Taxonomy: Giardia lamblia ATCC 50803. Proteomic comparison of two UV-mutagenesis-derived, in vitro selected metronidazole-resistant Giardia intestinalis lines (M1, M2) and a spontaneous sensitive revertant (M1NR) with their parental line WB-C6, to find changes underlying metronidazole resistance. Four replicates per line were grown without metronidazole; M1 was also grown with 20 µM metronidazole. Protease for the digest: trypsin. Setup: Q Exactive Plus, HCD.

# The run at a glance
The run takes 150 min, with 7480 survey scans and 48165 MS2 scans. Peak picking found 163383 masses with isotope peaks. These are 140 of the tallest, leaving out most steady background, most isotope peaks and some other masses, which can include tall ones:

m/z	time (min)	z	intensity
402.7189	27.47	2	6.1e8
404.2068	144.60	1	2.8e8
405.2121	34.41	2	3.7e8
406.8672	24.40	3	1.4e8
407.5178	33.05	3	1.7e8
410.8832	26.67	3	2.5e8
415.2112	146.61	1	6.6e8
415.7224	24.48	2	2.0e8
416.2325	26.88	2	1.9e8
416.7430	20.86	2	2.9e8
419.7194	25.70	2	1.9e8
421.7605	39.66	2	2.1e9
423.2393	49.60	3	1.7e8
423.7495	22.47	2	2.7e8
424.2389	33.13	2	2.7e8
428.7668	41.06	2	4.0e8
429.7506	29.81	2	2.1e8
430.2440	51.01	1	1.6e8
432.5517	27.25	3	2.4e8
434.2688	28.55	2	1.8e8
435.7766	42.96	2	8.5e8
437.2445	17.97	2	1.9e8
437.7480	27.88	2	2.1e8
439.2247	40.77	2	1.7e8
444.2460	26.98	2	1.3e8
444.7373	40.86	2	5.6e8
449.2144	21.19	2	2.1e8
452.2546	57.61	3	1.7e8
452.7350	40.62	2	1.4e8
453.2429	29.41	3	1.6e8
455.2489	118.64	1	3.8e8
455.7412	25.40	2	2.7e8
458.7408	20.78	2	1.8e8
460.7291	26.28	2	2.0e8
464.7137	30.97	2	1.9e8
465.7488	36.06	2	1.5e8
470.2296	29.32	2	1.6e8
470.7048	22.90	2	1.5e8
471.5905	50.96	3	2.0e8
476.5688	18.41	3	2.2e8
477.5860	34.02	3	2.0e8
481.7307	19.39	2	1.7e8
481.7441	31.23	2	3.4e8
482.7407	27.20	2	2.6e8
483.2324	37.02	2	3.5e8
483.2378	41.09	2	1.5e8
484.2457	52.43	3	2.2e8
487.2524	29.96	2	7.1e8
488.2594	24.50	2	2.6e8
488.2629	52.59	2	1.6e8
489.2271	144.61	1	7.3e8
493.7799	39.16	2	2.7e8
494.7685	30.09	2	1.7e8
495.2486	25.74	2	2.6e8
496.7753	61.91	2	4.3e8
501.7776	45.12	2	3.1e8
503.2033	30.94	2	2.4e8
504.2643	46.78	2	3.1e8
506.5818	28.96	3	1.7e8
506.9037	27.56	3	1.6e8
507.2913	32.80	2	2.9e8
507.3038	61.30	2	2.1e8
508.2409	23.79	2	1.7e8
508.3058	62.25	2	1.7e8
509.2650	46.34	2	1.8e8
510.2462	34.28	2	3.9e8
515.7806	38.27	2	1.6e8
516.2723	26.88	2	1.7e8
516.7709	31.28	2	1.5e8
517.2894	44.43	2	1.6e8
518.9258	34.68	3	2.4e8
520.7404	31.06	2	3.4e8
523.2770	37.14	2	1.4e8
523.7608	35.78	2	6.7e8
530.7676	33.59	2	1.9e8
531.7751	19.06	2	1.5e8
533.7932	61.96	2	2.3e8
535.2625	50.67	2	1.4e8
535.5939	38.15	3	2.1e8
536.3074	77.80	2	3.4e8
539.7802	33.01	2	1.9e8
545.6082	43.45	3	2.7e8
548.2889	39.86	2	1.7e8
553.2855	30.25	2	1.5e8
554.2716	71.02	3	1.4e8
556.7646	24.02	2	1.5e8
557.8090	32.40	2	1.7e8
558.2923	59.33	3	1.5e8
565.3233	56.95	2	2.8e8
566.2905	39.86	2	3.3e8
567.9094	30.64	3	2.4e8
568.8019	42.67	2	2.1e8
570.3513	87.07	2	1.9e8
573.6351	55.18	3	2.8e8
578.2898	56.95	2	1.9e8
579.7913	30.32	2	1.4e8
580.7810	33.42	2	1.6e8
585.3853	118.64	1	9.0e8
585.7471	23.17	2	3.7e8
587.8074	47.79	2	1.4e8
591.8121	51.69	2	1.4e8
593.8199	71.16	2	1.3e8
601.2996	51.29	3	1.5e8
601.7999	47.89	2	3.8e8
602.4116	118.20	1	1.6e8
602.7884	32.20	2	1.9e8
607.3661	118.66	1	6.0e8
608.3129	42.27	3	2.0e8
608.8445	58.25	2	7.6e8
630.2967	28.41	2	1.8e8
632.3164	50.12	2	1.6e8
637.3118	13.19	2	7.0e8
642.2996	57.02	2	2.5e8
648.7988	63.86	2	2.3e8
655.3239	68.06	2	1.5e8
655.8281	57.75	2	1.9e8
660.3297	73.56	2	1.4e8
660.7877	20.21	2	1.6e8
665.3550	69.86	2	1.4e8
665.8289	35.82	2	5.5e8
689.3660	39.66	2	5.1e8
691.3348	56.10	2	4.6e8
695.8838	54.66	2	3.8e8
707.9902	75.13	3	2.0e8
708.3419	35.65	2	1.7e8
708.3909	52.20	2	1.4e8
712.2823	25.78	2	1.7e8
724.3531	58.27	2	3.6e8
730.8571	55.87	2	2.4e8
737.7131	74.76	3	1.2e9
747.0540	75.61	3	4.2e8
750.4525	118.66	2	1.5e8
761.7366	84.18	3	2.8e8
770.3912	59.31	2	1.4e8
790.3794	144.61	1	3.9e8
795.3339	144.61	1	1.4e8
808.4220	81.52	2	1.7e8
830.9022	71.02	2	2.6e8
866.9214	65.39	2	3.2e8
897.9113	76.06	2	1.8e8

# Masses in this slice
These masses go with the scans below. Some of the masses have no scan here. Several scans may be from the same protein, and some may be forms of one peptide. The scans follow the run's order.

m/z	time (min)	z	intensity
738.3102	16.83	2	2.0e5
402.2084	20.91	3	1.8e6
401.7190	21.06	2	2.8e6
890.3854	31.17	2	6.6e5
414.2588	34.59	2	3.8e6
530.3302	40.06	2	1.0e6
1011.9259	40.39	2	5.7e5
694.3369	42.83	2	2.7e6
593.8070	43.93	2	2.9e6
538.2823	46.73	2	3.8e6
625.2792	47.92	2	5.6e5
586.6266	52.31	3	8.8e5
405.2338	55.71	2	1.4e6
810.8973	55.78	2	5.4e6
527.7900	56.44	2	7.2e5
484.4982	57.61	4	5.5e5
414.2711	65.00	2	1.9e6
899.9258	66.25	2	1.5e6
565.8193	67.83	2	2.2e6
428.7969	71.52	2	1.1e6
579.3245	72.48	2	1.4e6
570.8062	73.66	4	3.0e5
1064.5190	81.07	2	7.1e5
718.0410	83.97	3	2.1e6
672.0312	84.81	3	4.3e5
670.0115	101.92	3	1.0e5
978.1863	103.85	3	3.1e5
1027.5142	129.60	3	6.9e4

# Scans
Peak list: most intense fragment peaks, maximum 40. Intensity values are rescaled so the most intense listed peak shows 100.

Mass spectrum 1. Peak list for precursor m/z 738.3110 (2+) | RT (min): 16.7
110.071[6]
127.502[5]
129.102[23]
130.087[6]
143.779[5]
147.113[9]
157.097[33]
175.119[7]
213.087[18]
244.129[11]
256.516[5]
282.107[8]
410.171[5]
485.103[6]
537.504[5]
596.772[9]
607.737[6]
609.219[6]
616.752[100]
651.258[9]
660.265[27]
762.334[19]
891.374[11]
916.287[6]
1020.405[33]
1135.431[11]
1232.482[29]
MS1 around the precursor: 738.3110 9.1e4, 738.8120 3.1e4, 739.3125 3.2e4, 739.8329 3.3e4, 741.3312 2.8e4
Candidate sequences:
- VGSPDEEDNEQEK: 0.99
Protein: Intraflagellar transport protein 81 (GL50803_0015428, A8B296)
Annotation: 616.752 (y(10)²⁺) | 1020.405 (y(8)) | 157.097 (b(2)) | 1232.482 (y(10)) | 660.265 (y(11)²⁺) | 129.102 (a(2)) | 762.334 (y(6)) | 213.087 (int. PD) | 1135.431 (y(9)) | 891.374 (y(7)) | 244.129 (b(3)) | 651.258 (y(11)-H2O²⁺) | 147.113 (y(1)) | 607.737 (y(10)-H2O²⁺) | 130.087 (y(1)-NH3)

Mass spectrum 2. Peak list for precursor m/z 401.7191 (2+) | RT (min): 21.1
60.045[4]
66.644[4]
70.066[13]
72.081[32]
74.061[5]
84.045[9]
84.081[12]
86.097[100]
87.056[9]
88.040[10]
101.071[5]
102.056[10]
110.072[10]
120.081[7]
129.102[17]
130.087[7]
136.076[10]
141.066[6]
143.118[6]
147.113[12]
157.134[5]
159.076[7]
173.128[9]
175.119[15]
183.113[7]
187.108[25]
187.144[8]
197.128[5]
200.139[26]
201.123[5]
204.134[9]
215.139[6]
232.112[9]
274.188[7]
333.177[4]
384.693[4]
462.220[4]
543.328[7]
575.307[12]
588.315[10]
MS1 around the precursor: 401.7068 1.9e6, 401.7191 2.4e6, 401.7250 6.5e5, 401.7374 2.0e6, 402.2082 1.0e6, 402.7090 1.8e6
Candidate sequences:
- NIIEEGK: 0.99
Protein: Ubiquitin fusion degradation protein 1 (GL50803_003994, A8BKE5)
Annotation: 86.097 (imm(L/I)) | 200.139 (a(2)) | 187.108 (y(2)-NH3) | 129.102 (y(1)-H2O) | 147.113 (y(1)) | 575.307 (y(5)) | 84.081 (imm(K-NH3)) | 102.056 (imm(E)) | 84.045 (imm(E-H2O)) | 204.134 (y(2)) | 87.056 (a(1)) | 130.087 (y(1)-NH3) | 333.177 (y(3)) | 462.220 (y(4))

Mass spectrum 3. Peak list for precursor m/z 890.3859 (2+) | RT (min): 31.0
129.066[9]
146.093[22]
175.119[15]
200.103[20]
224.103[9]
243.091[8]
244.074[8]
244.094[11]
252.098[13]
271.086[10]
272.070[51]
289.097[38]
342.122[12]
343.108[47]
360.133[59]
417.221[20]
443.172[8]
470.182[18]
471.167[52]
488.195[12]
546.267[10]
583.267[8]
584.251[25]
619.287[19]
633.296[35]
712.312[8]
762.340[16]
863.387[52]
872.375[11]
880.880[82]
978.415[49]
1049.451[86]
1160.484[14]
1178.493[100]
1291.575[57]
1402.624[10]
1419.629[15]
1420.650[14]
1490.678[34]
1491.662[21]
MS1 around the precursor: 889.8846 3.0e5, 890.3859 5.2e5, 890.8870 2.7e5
Candidate sequences:
- QC[Carbamidomethyl]AQLEADTESENQR at M+1: 0.99
Protein: Intraflagellar transport protein 81 (GL50803_0015428, A8B296)
Annotation: 1178.493 (y(10)) | 1049.451 (y(9)) | 880.880 (p-H2O²⁺) | 360.133 (b(3)) | 1291.575 (y(11)) | 863.387 (y(7)) | 471.167 (b(4)-NH3) | 272.070 (b(2)-NH3) | 978.415 (y(8)) | 343.108 (b(3)-NH3) | 289.097 (b(2)) | 633.296 (y(5)) | 1490.678 (y(13)) | 584.251 (b(5)-NH3) | 200.103 (int. AQ) | 417.221 (y(3)) | 470.182 (b(4)-H2O) | 762.340 (y(6)) | 1419.629 (y(12)) | 175.119 (y(1)) | 1160.484 (y(10)-H2O) | 342.122 (b(3)-H2O) | 488.195 (b(4)) | 244.094 (int. EN) | 546.267 (y(4)) | 271.086 (b(2)-H2O) | 1402.624 (y(12)-NH3) | 583.267 (b(5)-H2O) | 712.312 (b(6)-H2O)

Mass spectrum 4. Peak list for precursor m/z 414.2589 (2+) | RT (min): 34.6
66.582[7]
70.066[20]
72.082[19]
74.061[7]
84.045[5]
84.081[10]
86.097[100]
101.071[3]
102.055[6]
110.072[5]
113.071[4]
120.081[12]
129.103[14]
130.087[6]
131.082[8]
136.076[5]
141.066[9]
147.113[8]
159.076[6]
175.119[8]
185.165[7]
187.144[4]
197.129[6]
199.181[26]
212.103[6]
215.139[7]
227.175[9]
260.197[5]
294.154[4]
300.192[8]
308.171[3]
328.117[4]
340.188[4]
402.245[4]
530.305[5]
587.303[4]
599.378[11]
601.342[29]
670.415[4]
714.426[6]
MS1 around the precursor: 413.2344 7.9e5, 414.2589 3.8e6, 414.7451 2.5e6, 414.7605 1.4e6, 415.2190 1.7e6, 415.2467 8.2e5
Candidate sequences:
- ILAQLNR: 0.98
Protein: adenosylhomocysteine nucleosidase (GL50803_004059, A8B5G3)
Annotation: 86.097 (imm(L/I)) | 601.342 (y(5)) | 199.181 (a(2)) | 227.175 (b(2)) | 175.119 (y(1)) | 714.426 (y(6)) | 84.045 (imm(Q-NH3)) | 530.305 (y(4)) | 402.245 (y(3)) | 101.071 (imm(Q))

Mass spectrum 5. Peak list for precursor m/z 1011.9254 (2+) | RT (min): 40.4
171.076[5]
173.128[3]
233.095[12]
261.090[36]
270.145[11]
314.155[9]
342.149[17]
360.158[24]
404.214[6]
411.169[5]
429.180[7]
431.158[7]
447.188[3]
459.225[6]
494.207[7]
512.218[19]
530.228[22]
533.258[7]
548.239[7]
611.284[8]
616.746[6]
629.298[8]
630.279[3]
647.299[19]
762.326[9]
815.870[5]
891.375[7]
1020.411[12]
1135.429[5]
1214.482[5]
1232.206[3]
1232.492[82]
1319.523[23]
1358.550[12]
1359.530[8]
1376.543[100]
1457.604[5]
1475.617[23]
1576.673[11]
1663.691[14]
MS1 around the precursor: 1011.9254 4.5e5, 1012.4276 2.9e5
Against scan 1, this peptide measures about 547.23 Da heavier. The peaks in common include scan 1's y(6), y(7), y(8), y(9), y(10) and y(10)²⁺.
Candidate sequences:
- EMVSTVGSPDEEDNEQEK: 0.99
Protein: Intraflagellar transport protein 81 (GL50803_0015428, A8B296)
Annotation: 1376.543 (b(13)) | 1232.492 (y(10)) | 261.090 (b(2)) | 360.158 (b(3)) | 1475.617 (y(13)) | 1319.523 (y(11)) | 530.228 (b(5)-H2O) | 647.299 (b(6)) | 342.149 (b(3)-H2O) | 1663.691 (y(15)) | 1020.411 (y(8)) | 1358.550 (b(13)-H2O) | 233.095 (a(2)) | 1576.673 (y(14)) | 762.326 (y(6)) | 629.298 (b(6)-H2O) | 1359.530 (y(12)-NH3) | 429.180 (b(4)-H2O) | 891.375 (y(7)) | 533.258 (y(4)) | 548.239 (b(5)) | 616.746 (y(10)²⁺) | 404.214 (y(3)) | 1214.482 (y(10)-H2O) | 1135.429 (y(9)) | 1457.604 (y(13)-H2O) | 630.279 (y(5)-NH3) | 447.188 (b(4))

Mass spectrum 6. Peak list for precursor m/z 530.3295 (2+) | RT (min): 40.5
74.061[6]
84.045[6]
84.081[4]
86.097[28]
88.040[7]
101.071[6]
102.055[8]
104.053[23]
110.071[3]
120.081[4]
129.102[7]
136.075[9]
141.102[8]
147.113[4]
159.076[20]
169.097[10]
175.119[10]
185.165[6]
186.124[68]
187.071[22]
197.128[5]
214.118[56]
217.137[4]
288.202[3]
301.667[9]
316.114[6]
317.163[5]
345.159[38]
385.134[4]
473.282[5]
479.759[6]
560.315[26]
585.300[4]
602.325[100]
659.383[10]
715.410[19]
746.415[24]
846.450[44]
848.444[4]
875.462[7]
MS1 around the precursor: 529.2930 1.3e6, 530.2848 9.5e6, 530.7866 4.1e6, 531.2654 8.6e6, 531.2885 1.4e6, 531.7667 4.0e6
Candidate sequences: unknown

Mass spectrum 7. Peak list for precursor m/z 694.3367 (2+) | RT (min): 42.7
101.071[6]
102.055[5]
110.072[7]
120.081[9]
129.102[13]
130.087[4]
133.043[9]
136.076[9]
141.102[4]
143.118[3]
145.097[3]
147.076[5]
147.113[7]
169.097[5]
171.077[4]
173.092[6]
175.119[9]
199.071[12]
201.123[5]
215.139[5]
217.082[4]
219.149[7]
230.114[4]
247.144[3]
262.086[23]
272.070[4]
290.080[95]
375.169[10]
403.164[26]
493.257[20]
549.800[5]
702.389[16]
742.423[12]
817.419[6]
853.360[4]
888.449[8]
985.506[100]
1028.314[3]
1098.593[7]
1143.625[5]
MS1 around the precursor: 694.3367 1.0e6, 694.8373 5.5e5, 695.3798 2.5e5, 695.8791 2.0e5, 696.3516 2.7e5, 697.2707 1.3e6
Candidate sequences:
- C[Carbamidomethyl]EIPADGQLQTR: 0.99
Protein: adenosylhomocysteine nucleosidase (GL50803_004059, A8B5G3)
Annotation: 985.506 (y(9)) | 290.080 (b(2)) | 403.164 (b(3)) | 262.086 (a(2)) | 493.257 (y(9)²⁺) | 702.389 (y(6)) | 375.169 (a(3)) | 133.043 (a(1)) | 175.119 (y(1)) | 888.449 (y(8)) | 1098.593 (y(10)) | 101.071 (imm(Q)) | 817.419 (y(7)) | 102.055 (imm(E)) | 549.800 (y(10)²⁺) | 169.097 (int. PA) | 272.070 (b(2)-H2O) | 230.114 (int. QT) | 141.102 (int. PA-CO)

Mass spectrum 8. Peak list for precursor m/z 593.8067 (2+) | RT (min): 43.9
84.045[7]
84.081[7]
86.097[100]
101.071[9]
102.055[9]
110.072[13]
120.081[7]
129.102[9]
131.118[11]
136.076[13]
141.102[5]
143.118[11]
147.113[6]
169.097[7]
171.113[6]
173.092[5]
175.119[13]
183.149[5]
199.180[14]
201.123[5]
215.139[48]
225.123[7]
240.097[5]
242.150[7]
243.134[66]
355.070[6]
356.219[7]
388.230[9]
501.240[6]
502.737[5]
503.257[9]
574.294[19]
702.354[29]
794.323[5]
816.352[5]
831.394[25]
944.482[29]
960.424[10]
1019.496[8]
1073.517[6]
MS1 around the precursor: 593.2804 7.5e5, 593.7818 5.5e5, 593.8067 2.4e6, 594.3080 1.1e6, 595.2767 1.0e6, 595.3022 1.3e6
Candidate sequences:
- LELEQADNVR: 0.99
Protein: Intraflagellar transport protein 81 (GL50803_0015428, A8B296)
Annotation: 86.097 (imm(L/I)) | 243.134 (b(2)) | 215.139 (a(2)) | 702.354 (y(6)) | 944.482 (y(8)) | 831.394 (y(7)) | 574.294 (y(5)) | 175.119 (y(1)) | 388.230 (y(3)) | 102.055 (imm(E)) | 101.071 (imm(Q)) | 503.257 (y(4)) | 225.123 (b(2)-H2O) | 356.219 (b(3)) | 84.045 (imm(E-H2O)) | 1073.517 (y(9))

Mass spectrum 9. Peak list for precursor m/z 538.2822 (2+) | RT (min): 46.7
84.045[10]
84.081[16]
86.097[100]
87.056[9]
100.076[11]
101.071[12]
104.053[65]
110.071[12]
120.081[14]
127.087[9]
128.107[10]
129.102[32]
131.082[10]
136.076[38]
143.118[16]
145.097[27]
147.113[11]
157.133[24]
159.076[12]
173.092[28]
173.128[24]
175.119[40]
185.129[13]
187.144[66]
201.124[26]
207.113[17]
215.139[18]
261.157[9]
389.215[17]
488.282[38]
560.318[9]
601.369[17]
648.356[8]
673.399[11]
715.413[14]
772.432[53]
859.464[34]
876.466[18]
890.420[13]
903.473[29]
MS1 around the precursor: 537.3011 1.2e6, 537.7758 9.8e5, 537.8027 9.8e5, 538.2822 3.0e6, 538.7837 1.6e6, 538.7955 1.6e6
Candidate sequences:
- ATMGNLVVDR: 0.99
Protein: proteasome endopeptidase complex (GL50803_009824, A8BGC6)
Annotation: 86.097 (imm(L/I)) | 104.053 (imm(M)) | 772.432 (y(7)) | 175.119 (y(1)) | 488.282 (y(4)) | 903.473 (y(8)) | 173.092 (b(2)) | 145.097 (a(2)) | 389.215 (y(3)) | 601.369 (y(5)) | 715.413 (y(6)) | 87.056 (imm(N))

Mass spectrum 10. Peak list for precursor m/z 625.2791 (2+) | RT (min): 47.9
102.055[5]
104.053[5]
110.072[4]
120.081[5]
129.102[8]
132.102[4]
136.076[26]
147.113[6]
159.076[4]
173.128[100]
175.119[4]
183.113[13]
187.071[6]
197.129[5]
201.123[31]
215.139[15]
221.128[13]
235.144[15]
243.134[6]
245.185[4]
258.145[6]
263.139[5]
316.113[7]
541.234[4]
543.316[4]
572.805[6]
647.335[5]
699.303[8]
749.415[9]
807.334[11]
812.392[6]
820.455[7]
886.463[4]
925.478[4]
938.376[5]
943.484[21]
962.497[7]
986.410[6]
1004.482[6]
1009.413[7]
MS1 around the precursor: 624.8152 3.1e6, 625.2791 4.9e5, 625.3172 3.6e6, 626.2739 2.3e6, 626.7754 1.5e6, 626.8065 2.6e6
Candidate sequences:
- YVMSDEVYDK at M+1: 0.35
Protein: Tubulin specific chaperone B (GL50803_005374, A8BJT5), if the peptide is right
Annotation: 136.076 (imm(Y)) | 235.144 (a(2)) | 129.102 (y(1)-H2O) | 147.113 (y(1)) | 986.410 (y(8)) | 102.055 (imm(E)) | 104.053 (imm(M)) | 263.139 (b(2))

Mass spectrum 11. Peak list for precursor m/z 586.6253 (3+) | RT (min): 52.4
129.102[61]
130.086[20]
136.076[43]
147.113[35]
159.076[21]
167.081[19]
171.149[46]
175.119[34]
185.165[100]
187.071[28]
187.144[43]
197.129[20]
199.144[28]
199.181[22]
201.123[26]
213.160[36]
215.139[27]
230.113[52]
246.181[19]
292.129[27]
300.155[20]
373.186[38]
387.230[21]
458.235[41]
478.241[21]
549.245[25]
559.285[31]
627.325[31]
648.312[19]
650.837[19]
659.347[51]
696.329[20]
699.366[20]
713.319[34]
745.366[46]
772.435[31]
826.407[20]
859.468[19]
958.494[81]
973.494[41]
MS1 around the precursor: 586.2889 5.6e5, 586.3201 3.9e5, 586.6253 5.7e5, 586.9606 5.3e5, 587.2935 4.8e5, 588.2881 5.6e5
Candidate sequences:
- VAHGYVIEGSPVDC[Carbamidomethyl]VR: 0.90
Protein: Acid phosphatase surE (GL50803_008716, A0A644F4I4)
Annotation: 745.366 (y(6)) | 136.076 (imm(Y)) | 373.186 (y(6)²⁺) | 175.119 (y(1)) | 627.325 (b(6)) | 549.245 (y(4)) | 648.312 (y(5))

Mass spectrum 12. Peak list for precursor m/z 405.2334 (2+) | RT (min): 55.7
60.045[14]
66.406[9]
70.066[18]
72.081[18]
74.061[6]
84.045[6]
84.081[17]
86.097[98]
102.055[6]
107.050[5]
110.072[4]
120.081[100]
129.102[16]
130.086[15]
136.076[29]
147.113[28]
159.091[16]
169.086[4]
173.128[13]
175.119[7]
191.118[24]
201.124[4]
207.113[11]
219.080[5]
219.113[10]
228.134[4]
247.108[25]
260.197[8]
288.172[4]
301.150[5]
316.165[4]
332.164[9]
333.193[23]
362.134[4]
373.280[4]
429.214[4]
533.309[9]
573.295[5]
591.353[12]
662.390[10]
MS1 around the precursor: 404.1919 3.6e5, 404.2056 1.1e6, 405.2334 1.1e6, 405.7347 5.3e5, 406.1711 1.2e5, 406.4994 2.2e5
Candidate sequences:
- FASMLLK: 0.99
Protein: Glutaredoxin 5 (GL50803_002013, A8B7C1)
Annotation: 120.081 (imm(F)) | 86.097 (imm(L/I)) | 147.113 (y(1)) | 191.118 (a(2)) | 84.081 (imm(K-NH3)) | 129.102 (y(1)-H2O) | 130.086 (y(1)-NH3) | 60.045 (imm(S)) | 591.353 (y(5)) | 662.390 (y(6)) | 219.113 (b(2)) | 332.164 (int. SML) | 260.197 (y(2)) | 219.080 (int. SM) | 373.280 (y(3))

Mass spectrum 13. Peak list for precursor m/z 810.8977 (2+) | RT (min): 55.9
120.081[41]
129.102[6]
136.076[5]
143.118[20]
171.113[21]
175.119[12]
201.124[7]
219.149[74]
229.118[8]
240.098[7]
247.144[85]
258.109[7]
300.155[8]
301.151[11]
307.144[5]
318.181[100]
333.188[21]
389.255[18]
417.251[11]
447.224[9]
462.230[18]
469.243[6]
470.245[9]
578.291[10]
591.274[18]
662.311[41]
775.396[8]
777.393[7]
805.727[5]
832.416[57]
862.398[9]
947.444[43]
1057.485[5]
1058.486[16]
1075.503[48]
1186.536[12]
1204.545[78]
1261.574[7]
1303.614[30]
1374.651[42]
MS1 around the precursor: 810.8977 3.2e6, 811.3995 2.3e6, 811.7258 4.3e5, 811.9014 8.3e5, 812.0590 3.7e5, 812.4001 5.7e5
Candidate sequences:
- FVAVEQDGLAEEGTR: 0.99
Protein: proteasome endopeptidase complex (GL50803_009824, A8BGC6)
Annotation: 318.181 (b(3)) | 247.144 (b(2)) | 1204.545 (y(11)) | 219.149 (a(2)) | 832.416 (y(8)) | 1075.503 (y(10)) | 947.444 (y(9)) | 1374.651 (y(13)) | 662.311 (y(6)) | 120.081 (imm(F)) | 1303.614 (y(12)) | 171.113 (int. VA) | 333.188 (y(3)) | 143.118 (int. VA-CO) | 462.230 (y(4)) | 591.274 (y(5)) | 389.255 (a(4)) | 1186.536 (y(11)-H2O) | 175.119 (y(1)) | 417.251 (b(4)) | 300.155 (int. AVE) | 229.118 (int. VE) | 775.396 (y(7)) | 258.109 (int. EQ) | 201.124 (int. VE-CO) | 240.098 (int. EQ-H2O) | 1057.485 (y(10)-H2O)

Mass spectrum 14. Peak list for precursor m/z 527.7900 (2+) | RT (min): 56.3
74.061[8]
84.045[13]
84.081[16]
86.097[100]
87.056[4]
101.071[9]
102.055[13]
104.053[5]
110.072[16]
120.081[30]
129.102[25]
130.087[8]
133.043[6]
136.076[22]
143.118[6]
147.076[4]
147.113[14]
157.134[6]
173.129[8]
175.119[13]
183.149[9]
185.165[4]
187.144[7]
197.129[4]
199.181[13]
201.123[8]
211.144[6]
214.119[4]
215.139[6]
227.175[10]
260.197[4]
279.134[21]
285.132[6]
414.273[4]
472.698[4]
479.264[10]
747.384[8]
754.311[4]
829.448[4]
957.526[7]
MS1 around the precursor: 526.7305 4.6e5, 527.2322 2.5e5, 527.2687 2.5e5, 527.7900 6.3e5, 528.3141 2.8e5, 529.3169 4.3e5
Candidate sequences:
- PPIC[Carbamidomethyl]DAILR: 0.90
Protein: Nitroreductase family protein (GL50803_0015307, A8B786)
Annotation: 86.097 (imm(L/I)) | 175.119 (y(1)) | 479.264 (y(8)²⁺) | 747.384 (y(6)) | 957.526 (y(8)) | 133.043 (imm(C(cam)))

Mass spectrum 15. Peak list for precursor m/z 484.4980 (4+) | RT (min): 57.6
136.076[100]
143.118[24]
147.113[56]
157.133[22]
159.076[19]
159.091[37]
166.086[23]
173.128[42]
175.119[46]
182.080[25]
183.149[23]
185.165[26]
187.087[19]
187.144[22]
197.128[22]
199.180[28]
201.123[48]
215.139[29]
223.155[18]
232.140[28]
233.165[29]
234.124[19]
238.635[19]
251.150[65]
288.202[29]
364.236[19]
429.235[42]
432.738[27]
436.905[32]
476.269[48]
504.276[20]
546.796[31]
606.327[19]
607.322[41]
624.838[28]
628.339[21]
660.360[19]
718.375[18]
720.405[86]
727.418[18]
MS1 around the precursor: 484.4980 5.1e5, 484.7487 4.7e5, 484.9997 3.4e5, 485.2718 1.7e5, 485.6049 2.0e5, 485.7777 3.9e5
Candidate sequences:
- VWNTDAGVVEHVVHSGTK: 0.90
Protein: Notchless (GL50803_0013667, A8BAA9)
Annotation: 147.113 (y(1)) | 159.091 (imm(W)) | 546.796 (y(10)²⁺) | 624.838 (y(12)²⁺) | 432.738 (y(8)²⁺) | 628.339 (y(6)) | 660.360 (y(13)²⁺) | 727.418 (y(7))

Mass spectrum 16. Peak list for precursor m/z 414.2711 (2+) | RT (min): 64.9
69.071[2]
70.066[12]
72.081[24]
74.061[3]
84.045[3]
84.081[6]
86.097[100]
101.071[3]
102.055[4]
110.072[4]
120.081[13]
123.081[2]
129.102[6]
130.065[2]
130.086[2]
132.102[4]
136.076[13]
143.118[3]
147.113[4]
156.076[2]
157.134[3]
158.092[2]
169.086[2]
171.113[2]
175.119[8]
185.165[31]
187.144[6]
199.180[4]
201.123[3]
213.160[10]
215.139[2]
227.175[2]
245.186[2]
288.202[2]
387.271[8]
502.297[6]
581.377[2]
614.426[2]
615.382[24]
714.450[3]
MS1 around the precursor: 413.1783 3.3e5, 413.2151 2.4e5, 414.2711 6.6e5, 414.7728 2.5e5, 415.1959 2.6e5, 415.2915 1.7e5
Candidate sequences:
- IVLDVLR: 0.99
Protein: Nitroreductase family protein (GL50803_0015307, A8B786)
Annotation: 86.097 (imm(L/I)) | 185.165 (a(2)) | 615.382 (y(5)) | 72.081 (imm(V)) | 213.160 (b(2)) | 175.119 (y(1)) | 387.271 (y(3)) | 502.297 (y(4)) | 714.450 (y(6)) | 158.092 (y(1)-NH3) | 288.202 (y(2))

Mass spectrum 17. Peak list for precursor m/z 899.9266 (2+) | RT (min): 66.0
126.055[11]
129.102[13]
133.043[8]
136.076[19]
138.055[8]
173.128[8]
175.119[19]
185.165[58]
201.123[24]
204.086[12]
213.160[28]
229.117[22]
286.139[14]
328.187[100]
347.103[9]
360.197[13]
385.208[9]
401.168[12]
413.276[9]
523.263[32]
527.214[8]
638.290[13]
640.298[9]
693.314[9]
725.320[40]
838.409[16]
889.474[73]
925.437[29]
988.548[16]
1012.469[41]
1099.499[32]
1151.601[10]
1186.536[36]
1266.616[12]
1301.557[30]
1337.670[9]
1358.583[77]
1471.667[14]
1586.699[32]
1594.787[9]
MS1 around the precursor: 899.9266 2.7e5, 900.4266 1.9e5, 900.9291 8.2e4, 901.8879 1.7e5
Candidate sequences:
- VIDLGDSSSSLSDYNAR: 0.99
Protein: Tubulin specific chaperone B (GL50803_005374, A8BJT5)
Annotation: 328.187 (b(3)) | 1358.583 (y(13)) | 185.165 (a(2)) | 1012.469 (y(9)) | 725.320 (y(6)) | 1186.536 (y(11)) | 1586.699 (y(15)) | 1099.499 (y(10)) | 523.263 (y(4)) | 1301.557 (y(12)) | 925.437 (y(8)) | 213.160 (b(2)) | 201.123 (int. SL) | 229.117 (int. ID) | 136.076 (imm(Y)) | 175.119 (y(1)) | 838.409 (y(7)) | 1471.667 (y(14)) | 286.139 (int. DLG) | 360.197 (y(3)) | 638.290 (y(5)) | 401.168 (int. DLGD) | 173.128 (int. SL-CO)

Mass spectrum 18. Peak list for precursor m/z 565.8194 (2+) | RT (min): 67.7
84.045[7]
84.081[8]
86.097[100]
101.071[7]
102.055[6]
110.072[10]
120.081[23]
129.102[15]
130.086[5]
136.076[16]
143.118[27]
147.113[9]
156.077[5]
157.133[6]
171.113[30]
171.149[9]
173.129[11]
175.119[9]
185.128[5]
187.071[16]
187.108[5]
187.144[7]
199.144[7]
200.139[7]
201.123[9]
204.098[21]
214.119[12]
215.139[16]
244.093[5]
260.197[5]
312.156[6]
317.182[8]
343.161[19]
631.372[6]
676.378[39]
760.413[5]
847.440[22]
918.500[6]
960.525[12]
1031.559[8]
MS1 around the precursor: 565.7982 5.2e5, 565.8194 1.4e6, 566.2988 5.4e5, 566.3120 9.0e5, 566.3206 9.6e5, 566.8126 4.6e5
Candidate sequences:
- VALSEIEELK: 0.99
Protein: Intraflagellar transport protein 81 (GL50803_0015428, A8B296)
Annotation: 86.097 (imm(L/I)) | 171.113 (b(2)) | 143.118 (a(2)) | 847.440 (y(7)) | 129.102 (y(1)-H2O) | 960.525 (y(8)) | 173.129 (int. LS-CO) | 147.113 (y(1)) | 201.123 (int. LS) | 1031.559 (y(9)) | 84.081 (imm(K-NH3)) | 84.045 (imm(E-H2O)) | 102.055 (imm(E)) | 631.372 (y(5)) | 157.133 (int. AL-CO) | 185.128 (int. AL) | 130.086 (y(1)-NH3) | 760.413 (y(6)) | 260.197 (y(2))

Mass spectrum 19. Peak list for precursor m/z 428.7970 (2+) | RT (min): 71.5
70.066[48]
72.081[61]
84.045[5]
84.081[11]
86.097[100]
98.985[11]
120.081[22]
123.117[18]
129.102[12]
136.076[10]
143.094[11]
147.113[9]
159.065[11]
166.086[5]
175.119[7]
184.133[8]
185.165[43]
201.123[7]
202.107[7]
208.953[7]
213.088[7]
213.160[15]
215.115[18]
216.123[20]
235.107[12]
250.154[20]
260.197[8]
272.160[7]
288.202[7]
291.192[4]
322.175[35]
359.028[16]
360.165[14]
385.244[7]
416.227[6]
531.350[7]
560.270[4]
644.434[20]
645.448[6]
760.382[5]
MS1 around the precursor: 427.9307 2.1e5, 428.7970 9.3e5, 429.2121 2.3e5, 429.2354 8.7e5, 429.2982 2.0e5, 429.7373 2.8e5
Candidate sequences:
- VLLSAILK: 0.95
Protein: Intraflagellar transport protein 81 (GL50803_0015428, A8B296)
Annotation: 86.097 (imm(L/I)) | 72.081 (imm(V)) | 185.165 (a(2)) | 644.434 (y(6)) | 213.160 (b(2)) | 129.102 (y(1)-H2O) | 84.081 (imm(K-NH3)) | 147.113 (y(1)) | 260.197 (y(2)) | 272.160 (int. LSA) | 531.350 (y(5)) | 385.244 (int. LLSA) | 201.123 (int. LS)

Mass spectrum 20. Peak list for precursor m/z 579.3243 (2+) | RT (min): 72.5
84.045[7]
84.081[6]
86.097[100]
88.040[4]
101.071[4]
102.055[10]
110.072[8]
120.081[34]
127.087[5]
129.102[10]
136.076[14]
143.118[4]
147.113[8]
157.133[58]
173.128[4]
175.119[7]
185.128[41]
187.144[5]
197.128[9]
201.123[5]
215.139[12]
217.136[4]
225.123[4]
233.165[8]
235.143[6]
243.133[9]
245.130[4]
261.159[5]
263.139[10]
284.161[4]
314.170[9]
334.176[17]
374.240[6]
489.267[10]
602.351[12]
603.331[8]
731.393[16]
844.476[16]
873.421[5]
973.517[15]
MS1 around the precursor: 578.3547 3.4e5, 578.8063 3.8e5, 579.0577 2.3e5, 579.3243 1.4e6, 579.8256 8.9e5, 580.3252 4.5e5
Candidate sequences:
- ALELEIDNLK: 0.99
Protein: Intraflagellar transport protein 81 (GL50803_0015428, A8B296)
Annotation: 86.097 (imm(L/I)) | 157.133 (a(2)) | 185.128 (b(2)) | 731.393 (y(6)) | 844.476 (y(7)) | 973.517 (y(8)) | 602.351 (y(5)) | 215.139 (int. LE-CO) | 129.102 (y(1)-H2O) | 489.267 (y(4)) | 102.055 (imm(E)) | 243.133 (int. LE) | 314.170 (b(3)) | 147.113 (y(1)) | 84.045 (imm(E-H2O)) | 84.081 (imm(K-NH3)) | 374.240 (y(3)) | 225.123 (int. LE-H2O) | 88.040 (imm(D))

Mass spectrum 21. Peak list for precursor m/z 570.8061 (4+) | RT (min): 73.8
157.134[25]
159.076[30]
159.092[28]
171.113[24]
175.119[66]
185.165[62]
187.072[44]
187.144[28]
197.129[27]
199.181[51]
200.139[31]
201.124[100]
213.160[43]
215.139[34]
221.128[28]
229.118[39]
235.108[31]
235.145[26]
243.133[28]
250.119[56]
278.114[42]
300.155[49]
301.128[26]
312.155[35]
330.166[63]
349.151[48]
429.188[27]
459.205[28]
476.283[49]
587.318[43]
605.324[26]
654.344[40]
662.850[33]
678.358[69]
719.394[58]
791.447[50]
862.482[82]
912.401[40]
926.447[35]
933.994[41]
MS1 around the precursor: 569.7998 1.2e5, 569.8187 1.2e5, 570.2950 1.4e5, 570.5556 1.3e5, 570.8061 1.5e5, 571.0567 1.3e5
Candidate sequences:
- GELIGGSDIIQQLHESGELRK at M+1: 0.90
Protein: Glutaredoxin 5 (GL50803_002013, A8B7C1)
Annotation: 719.394 (y(12)²⁺) | 300.155 (b(3)) | 187.072 (b(2)) | 933.994 (y(17)²⁺) | 654.344 (y(11)-NH3²⁺) | 662.850 (y(11)²⁺) | 200.139 (y(3)-NH3²⁺) | 159.076 (a(2))

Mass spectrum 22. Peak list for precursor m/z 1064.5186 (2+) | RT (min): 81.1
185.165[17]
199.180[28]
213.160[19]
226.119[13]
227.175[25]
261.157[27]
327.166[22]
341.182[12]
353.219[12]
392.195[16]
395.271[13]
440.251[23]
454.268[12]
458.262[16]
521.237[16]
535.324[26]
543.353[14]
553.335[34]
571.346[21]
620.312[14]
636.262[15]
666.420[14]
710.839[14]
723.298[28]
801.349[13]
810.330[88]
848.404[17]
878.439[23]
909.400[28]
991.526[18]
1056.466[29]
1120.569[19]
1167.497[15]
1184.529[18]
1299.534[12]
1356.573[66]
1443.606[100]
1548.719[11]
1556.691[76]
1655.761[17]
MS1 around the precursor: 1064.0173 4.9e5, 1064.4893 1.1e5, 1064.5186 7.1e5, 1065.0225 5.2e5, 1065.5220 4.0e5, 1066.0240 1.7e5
Candidate sequences:
- LLTGSVLSGDQFVSSDEMNK at M+1: 0.99
Protein: adenosylhomocysteine nucleosidase (GL50803_004059, A8B5G3)
Annotation: 1443.606 (y(13)) | 810.330 (y(7)) | 1556.691 (y(14)) | 1356.573 (y(12)) | 553.335 (b(6)-H2O) | 1056.466 (y(9)) | 909.400 (y(8)) | 723.298 (y(6)) | 199.180 (a(2)) | 261.157 (y(2)) | 227.175 (b(2)) | 571.346 (b(6)) | 213.160 (int. VL) | 1184.529 (y(10)) | 185.165 (int. VL-CO) | 1655.761 (y(15)) | 521.237 (y(4)) | 392.195 (y(3)) | 636.262 (y(5)) | 1167.497 (y(10)-NH3) | 666.420 (b(7)-H2O) | 543.353 (a(6)) | 454.268 (b(5)-H2O)

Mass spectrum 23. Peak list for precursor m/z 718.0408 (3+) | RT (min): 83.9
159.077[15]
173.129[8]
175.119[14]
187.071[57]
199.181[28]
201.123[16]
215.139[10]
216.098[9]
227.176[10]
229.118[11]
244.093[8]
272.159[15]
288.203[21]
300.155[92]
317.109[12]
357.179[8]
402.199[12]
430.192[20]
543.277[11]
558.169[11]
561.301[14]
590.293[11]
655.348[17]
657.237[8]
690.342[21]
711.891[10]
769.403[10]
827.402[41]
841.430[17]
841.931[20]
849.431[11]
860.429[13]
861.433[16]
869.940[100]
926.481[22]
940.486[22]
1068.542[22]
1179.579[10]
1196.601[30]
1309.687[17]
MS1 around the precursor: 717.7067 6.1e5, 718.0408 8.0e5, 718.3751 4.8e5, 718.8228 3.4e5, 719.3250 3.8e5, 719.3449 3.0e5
Candidate sequences:
- GELIGGSDIIQQLHESGELR at M+1: 0.99
Protein: Glutaredoxin 5 (GL50803_002013, A8B7C1)
Annotation: 869.940 (y(16)²⁺) | 300.155 (b(3)) | 187.071 (b(2)) | 827.402 (y(7)) | 1196.601 (y(10)) | 199.181 (int. LI-CO) | 926.481 (y(17)²⁺) | 1068.542 (y(9)) | 940.486 (y(8)) | 690.342 (y(6)) | 288.203 (y(2)) | 841.931 (y(15)²⁺ isotope) | 841.430 (y(15)²⁺) | 1309.687 (y(11)) | 655.348 (y(11)²⁺) | 861.433 (y(16)-NH3²⁺) | 201.123 (int. DI-CO) | 272.159 (a(3)) | 159.077 (a(2)) | 561.301 (y(5)) | 175.119 (y(1)) | 317.109 (int. GGSD) | 590.293 (y(10)-NH3²⁺) | 229.118 (int. DI) | 1179.579 (y(10)-NH3) | 769.403 (y(13)²⁺) | 227.176 (int. LI) | 711.891 (y(12)²⁺)

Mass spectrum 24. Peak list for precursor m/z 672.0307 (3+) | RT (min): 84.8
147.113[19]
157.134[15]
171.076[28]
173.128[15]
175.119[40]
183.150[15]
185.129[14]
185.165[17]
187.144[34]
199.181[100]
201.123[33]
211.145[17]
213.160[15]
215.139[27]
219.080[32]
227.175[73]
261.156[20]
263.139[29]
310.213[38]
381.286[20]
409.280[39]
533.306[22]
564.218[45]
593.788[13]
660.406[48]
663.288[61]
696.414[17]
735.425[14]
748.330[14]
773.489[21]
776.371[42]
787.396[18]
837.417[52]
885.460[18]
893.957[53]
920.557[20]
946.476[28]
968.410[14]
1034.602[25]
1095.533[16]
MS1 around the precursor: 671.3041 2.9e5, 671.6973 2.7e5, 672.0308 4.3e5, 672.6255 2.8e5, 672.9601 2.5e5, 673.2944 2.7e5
Candidate sequences:
- ILLTNDDGHNFIGLTTLR at M+1: 0.90
Protein: Acid phosphatase surE (GL50803_008716, A0A644F4I4)
Annotation: 199.181 (a(2)) | 227.175 (b(2)) | 893.957 (y(16)²⁺) | 837.417 (y(15)²⁺) | 660.406 (y(6)) | 175.119 (y(1)) | 1034.602 (y(9)) | 773.489 (y(7)) | 920.557 (y(8))

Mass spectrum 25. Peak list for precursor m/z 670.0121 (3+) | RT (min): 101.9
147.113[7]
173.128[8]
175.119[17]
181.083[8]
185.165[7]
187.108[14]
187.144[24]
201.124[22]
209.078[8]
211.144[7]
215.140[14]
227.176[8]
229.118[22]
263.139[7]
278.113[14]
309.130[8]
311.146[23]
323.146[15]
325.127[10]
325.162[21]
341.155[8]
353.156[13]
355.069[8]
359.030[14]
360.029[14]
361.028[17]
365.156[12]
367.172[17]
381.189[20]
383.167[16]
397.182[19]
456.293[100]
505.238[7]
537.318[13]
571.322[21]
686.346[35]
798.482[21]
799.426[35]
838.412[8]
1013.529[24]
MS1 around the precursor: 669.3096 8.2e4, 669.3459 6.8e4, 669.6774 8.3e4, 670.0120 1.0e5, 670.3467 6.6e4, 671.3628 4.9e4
Candidate sequences:
- YNNISFVGVDVLDDPALR at M+1: 0.99
Protein: Glutaredoxin 5 (GL50803_002013, A8B7C1)
Annotation: 456.293 (y(4)) | 686.346 (y(6)) | 799.426 (y(7)) | 1013.529 (y(9)) | 571.322 (y(5)) | 175.119 (y(1)) | 278.113 (b(2)) | 838.412 (b(7)) | 505.238 (b(4))

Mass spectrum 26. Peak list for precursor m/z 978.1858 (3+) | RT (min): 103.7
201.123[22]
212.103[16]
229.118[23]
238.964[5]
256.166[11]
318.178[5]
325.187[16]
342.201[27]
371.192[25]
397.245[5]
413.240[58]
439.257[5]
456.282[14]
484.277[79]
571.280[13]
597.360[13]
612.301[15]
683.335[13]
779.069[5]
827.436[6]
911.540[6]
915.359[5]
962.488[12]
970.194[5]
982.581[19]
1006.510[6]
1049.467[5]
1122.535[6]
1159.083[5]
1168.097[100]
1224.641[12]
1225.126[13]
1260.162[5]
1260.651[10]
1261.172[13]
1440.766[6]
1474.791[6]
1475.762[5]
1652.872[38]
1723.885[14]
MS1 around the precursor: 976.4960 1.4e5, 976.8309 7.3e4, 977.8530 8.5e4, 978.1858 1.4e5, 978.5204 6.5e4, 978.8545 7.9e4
Candidate sequences:
- DILAAIPNLSAEAPDELTDAGGLRPIGGGK at M+1: 0.90
Protein: Intraflagellar transport protein 81 (GL50803_0015428, A8B296)
Annotation: 1168.097 (y(24)²⁺) | 484.277 (b(5)) | 413.240 (b(4)) | 1652.872 (y(17)) | 342.201 (b(3)) | 229.118 (b(2)) | 201.123 (a(2)) | 982.581 (y(11)) | 325.187 (int. IPN) | 212.103 (int. PN) | 612.301 (int. PNLSAE) | 1723.885 (y(18)) | 456.282 (y(10)²⁺) | 597.360 (b(6)) | 962.488 (y(20)²⁺) | 1224.641 (y(25)²⁺) | 256.166 (int. LAA) | 1440.766 (y(15)) | 911.540 (y(10)) | 1260.162 (y(26)²⁺) | 318.178 (y(4)) | 1159.083 (y(24)-H2O²⁺)

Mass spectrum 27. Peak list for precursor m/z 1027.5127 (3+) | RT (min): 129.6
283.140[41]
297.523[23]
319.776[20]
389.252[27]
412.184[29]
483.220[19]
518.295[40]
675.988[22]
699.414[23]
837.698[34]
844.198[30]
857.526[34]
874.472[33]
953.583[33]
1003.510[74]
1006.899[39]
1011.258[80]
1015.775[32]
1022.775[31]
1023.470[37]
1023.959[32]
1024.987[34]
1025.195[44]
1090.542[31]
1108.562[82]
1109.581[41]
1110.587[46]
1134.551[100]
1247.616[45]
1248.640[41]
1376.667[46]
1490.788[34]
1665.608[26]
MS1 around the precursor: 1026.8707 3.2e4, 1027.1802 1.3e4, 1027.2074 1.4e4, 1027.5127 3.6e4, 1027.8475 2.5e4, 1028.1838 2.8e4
Candidate sequences:
- ESLAHLIQSEPGQEAIELMENELETLR at M+1: 0.90
Protein: Intraflagellar transport protein 81 (GL50803_0015428, A8B296)
Annotation: 1134.551 (y(9)) | 1108.562 (b(10)) | 1003.510 (y(8)) | 1376.667 (y(11)) | 1247.616 (y(10)) | 283.140 (int. PGQ) | 518.295 (y(4)) | 874.472 (y(7)) | 1090.542 (b(10)-H2O) | 412.184 (int. EPGQ) | 389.252 (y(3)) | 483.220 (int. PGQEA)

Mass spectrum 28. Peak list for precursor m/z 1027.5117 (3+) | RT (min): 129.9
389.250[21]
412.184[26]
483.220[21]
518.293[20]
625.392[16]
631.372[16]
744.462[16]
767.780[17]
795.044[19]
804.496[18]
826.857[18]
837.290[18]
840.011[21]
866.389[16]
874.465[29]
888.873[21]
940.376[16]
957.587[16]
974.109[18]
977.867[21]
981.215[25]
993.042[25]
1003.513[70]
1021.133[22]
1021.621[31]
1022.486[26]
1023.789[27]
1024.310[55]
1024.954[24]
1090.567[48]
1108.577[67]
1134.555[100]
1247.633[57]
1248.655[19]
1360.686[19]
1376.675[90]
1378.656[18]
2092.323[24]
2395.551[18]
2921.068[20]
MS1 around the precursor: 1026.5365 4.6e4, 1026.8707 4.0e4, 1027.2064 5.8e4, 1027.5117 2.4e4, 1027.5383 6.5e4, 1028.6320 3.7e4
Candidate sequences:
- ESLAHLIQSEPGQEAIELMENELETLR at M+1: 0.85
Protein: Intraflagellar transport protein 81 (GL50803_0015428, A8B296)
Annotation: 1134.555 (y(9)) | 1376.675 (y(11)) | 1003.513 (y(8)) | 1108.577 (b(10)) | 1247.633 (y(10)) | 1090.567 (b(10)-H2O) | 874.465 (y(7)) | 412.184 (int. EPGQ) | 483.220 (int. PGQEA) | 389.250 (y(3)) | 518.293 (y(4)) | 631.372 (y(5))

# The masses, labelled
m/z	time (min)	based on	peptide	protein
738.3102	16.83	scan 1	VGSPDEEDNEQEK	GL50803_0015428
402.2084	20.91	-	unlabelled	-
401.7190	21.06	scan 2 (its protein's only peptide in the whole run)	NIIEEGK	Ubiquitin fusion degradation protein 1 (A8BKE5) (rests on one peptide)
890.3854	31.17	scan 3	QC[Carbamidomethyl]AQLEADTESENQR at M+1	GL50803_0015428
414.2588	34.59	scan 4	ILAQLNR	adenosylhomocysteine nucleosidase (A8B5G3)
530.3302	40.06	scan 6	unlabelled	-
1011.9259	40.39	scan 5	EMVSTVGSPDEEDNEQEK	GL50803_0015428
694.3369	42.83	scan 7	C[Carbamidomethyl]EIPADGQLQTR	adenosylhomocysteine nucleosidase (A8B5G3)
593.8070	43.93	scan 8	LELEQADNVR	GL50803_0015428
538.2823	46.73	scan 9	ATMGNLVVDR	proteasome endopeptidase complex (A8BGC6)
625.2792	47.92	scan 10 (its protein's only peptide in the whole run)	YVMSDEVYDK at M+1 (only a guess)	Tubulin specific chaperone B (A8BJT5), if the peptide is right (rests on one peptide)
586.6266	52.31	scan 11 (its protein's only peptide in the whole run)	VAHGYVIEGSPVDC[Carbamidomethyl]VR	Acid phosphatase surE (A0A644F4I4) (rests on one peptide)
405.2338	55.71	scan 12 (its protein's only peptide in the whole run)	FASMLLK	Glutaredoxin 5 (A8B7C1) (rests on one peptide)
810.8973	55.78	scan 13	FVAVEQDGLAEEGTR	proteasome endopeptidase complex (A8BGC6)
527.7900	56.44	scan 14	PPIC[Carbamidomethyl]DAILR	Nitroreductase family protein (A8B786)
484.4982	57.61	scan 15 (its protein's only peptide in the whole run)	VWNTDAGVVEHVVHSGTK	Notchless (A8BAA9) (rests on one peptide)
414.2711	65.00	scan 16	IVLDVLR	Nitroreductase family protein (A8B786)
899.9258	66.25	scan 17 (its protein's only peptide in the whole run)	VIDLGDSSSSLSDYNAR	Tubulin specific chaperone B (A8BJT5) (rests on one peptide)
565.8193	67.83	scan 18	VALSEIEELK	GL50803_0015428
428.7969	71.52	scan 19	VLLSAILK	GL50803_0015428
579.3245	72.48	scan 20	ALELEIDNLK	GL50803_0015428
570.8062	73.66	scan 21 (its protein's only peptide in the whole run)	GELIGGSDIIQQLHESGELRK at M+1	Glutaredoxin 5 (A8B7C1) (rests on one peptide)
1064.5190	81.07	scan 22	LLTGSVLSGDQFVSSDEMNK at M+1	adenosylhomocysteine nucleosidase (A8B5G3)
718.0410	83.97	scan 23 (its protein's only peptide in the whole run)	GELIGGSDIIQQLHESGELR at M+1	Glutaredoxin 5 (A8B7C1) (rests on one peptide)
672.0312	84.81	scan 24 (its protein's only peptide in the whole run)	ILLTNDDGHNFIGLTTLR at M+1	Acid phosphatase surE (A0A644F4I4) (rests on one peptide)
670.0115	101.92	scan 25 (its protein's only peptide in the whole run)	YNNISFVGVDVLDDPALR at M+1	Glutaredoxin 5 (A8B7C1) (rests on one peptide)
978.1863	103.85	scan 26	DILAAIPNLSAEAPDELTDAGGLRPIGGGK at M+1	GL50803_0015428
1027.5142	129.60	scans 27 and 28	ESLAHLIQSEPGQEAIELMENELETLR at M+1	GL50803_0015428

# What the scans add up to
- Scans 1, 3, 5, 8, 18, 19, 20, 26, 27 and 28: 9 peptides of Intraflagellar transport protein 81 (GL50803_0015428, A8B296). These scans cover residues 118-125, 230-239, 296-322, 330-347, 446-475, 526-540, 561-570 and 585-594 of its 672 residues.
- Scans 4, 7 and 22: 3 peptides of adenosylhomocysteine nucleosidase (GL50803_004059, A8B5G3). These scans cover residues 124-135, 163-169 and 173-192 of its 294 residues.
- Scans 9 and 13: 2 peptides of proteasome endopeptidase complex (GL50803_009824, A8BGC6). These scans cover residues 45-54 and 205-219 of its 221 residues.
- Scans 11 and 24: 2 peptides of Acid phosphatase surE (GL50803_008716, A0A644F4I4). These scans cover residues 3-20 and 57-72 of its 391 residues.
- Scans 12, 21, 23 and 25: 4 peptides of Glutaredoxin 5 (GL50803_002013, A8B7C1). These scans cover residues 133-157 and 176-196 of its 202 residues.
- Scans 14 and 16: 2 peptides of Nitroreductase family protein (GL50803_0015307, A8B786). These scans cover residues 2-10 and 132-138 of its 175 residues.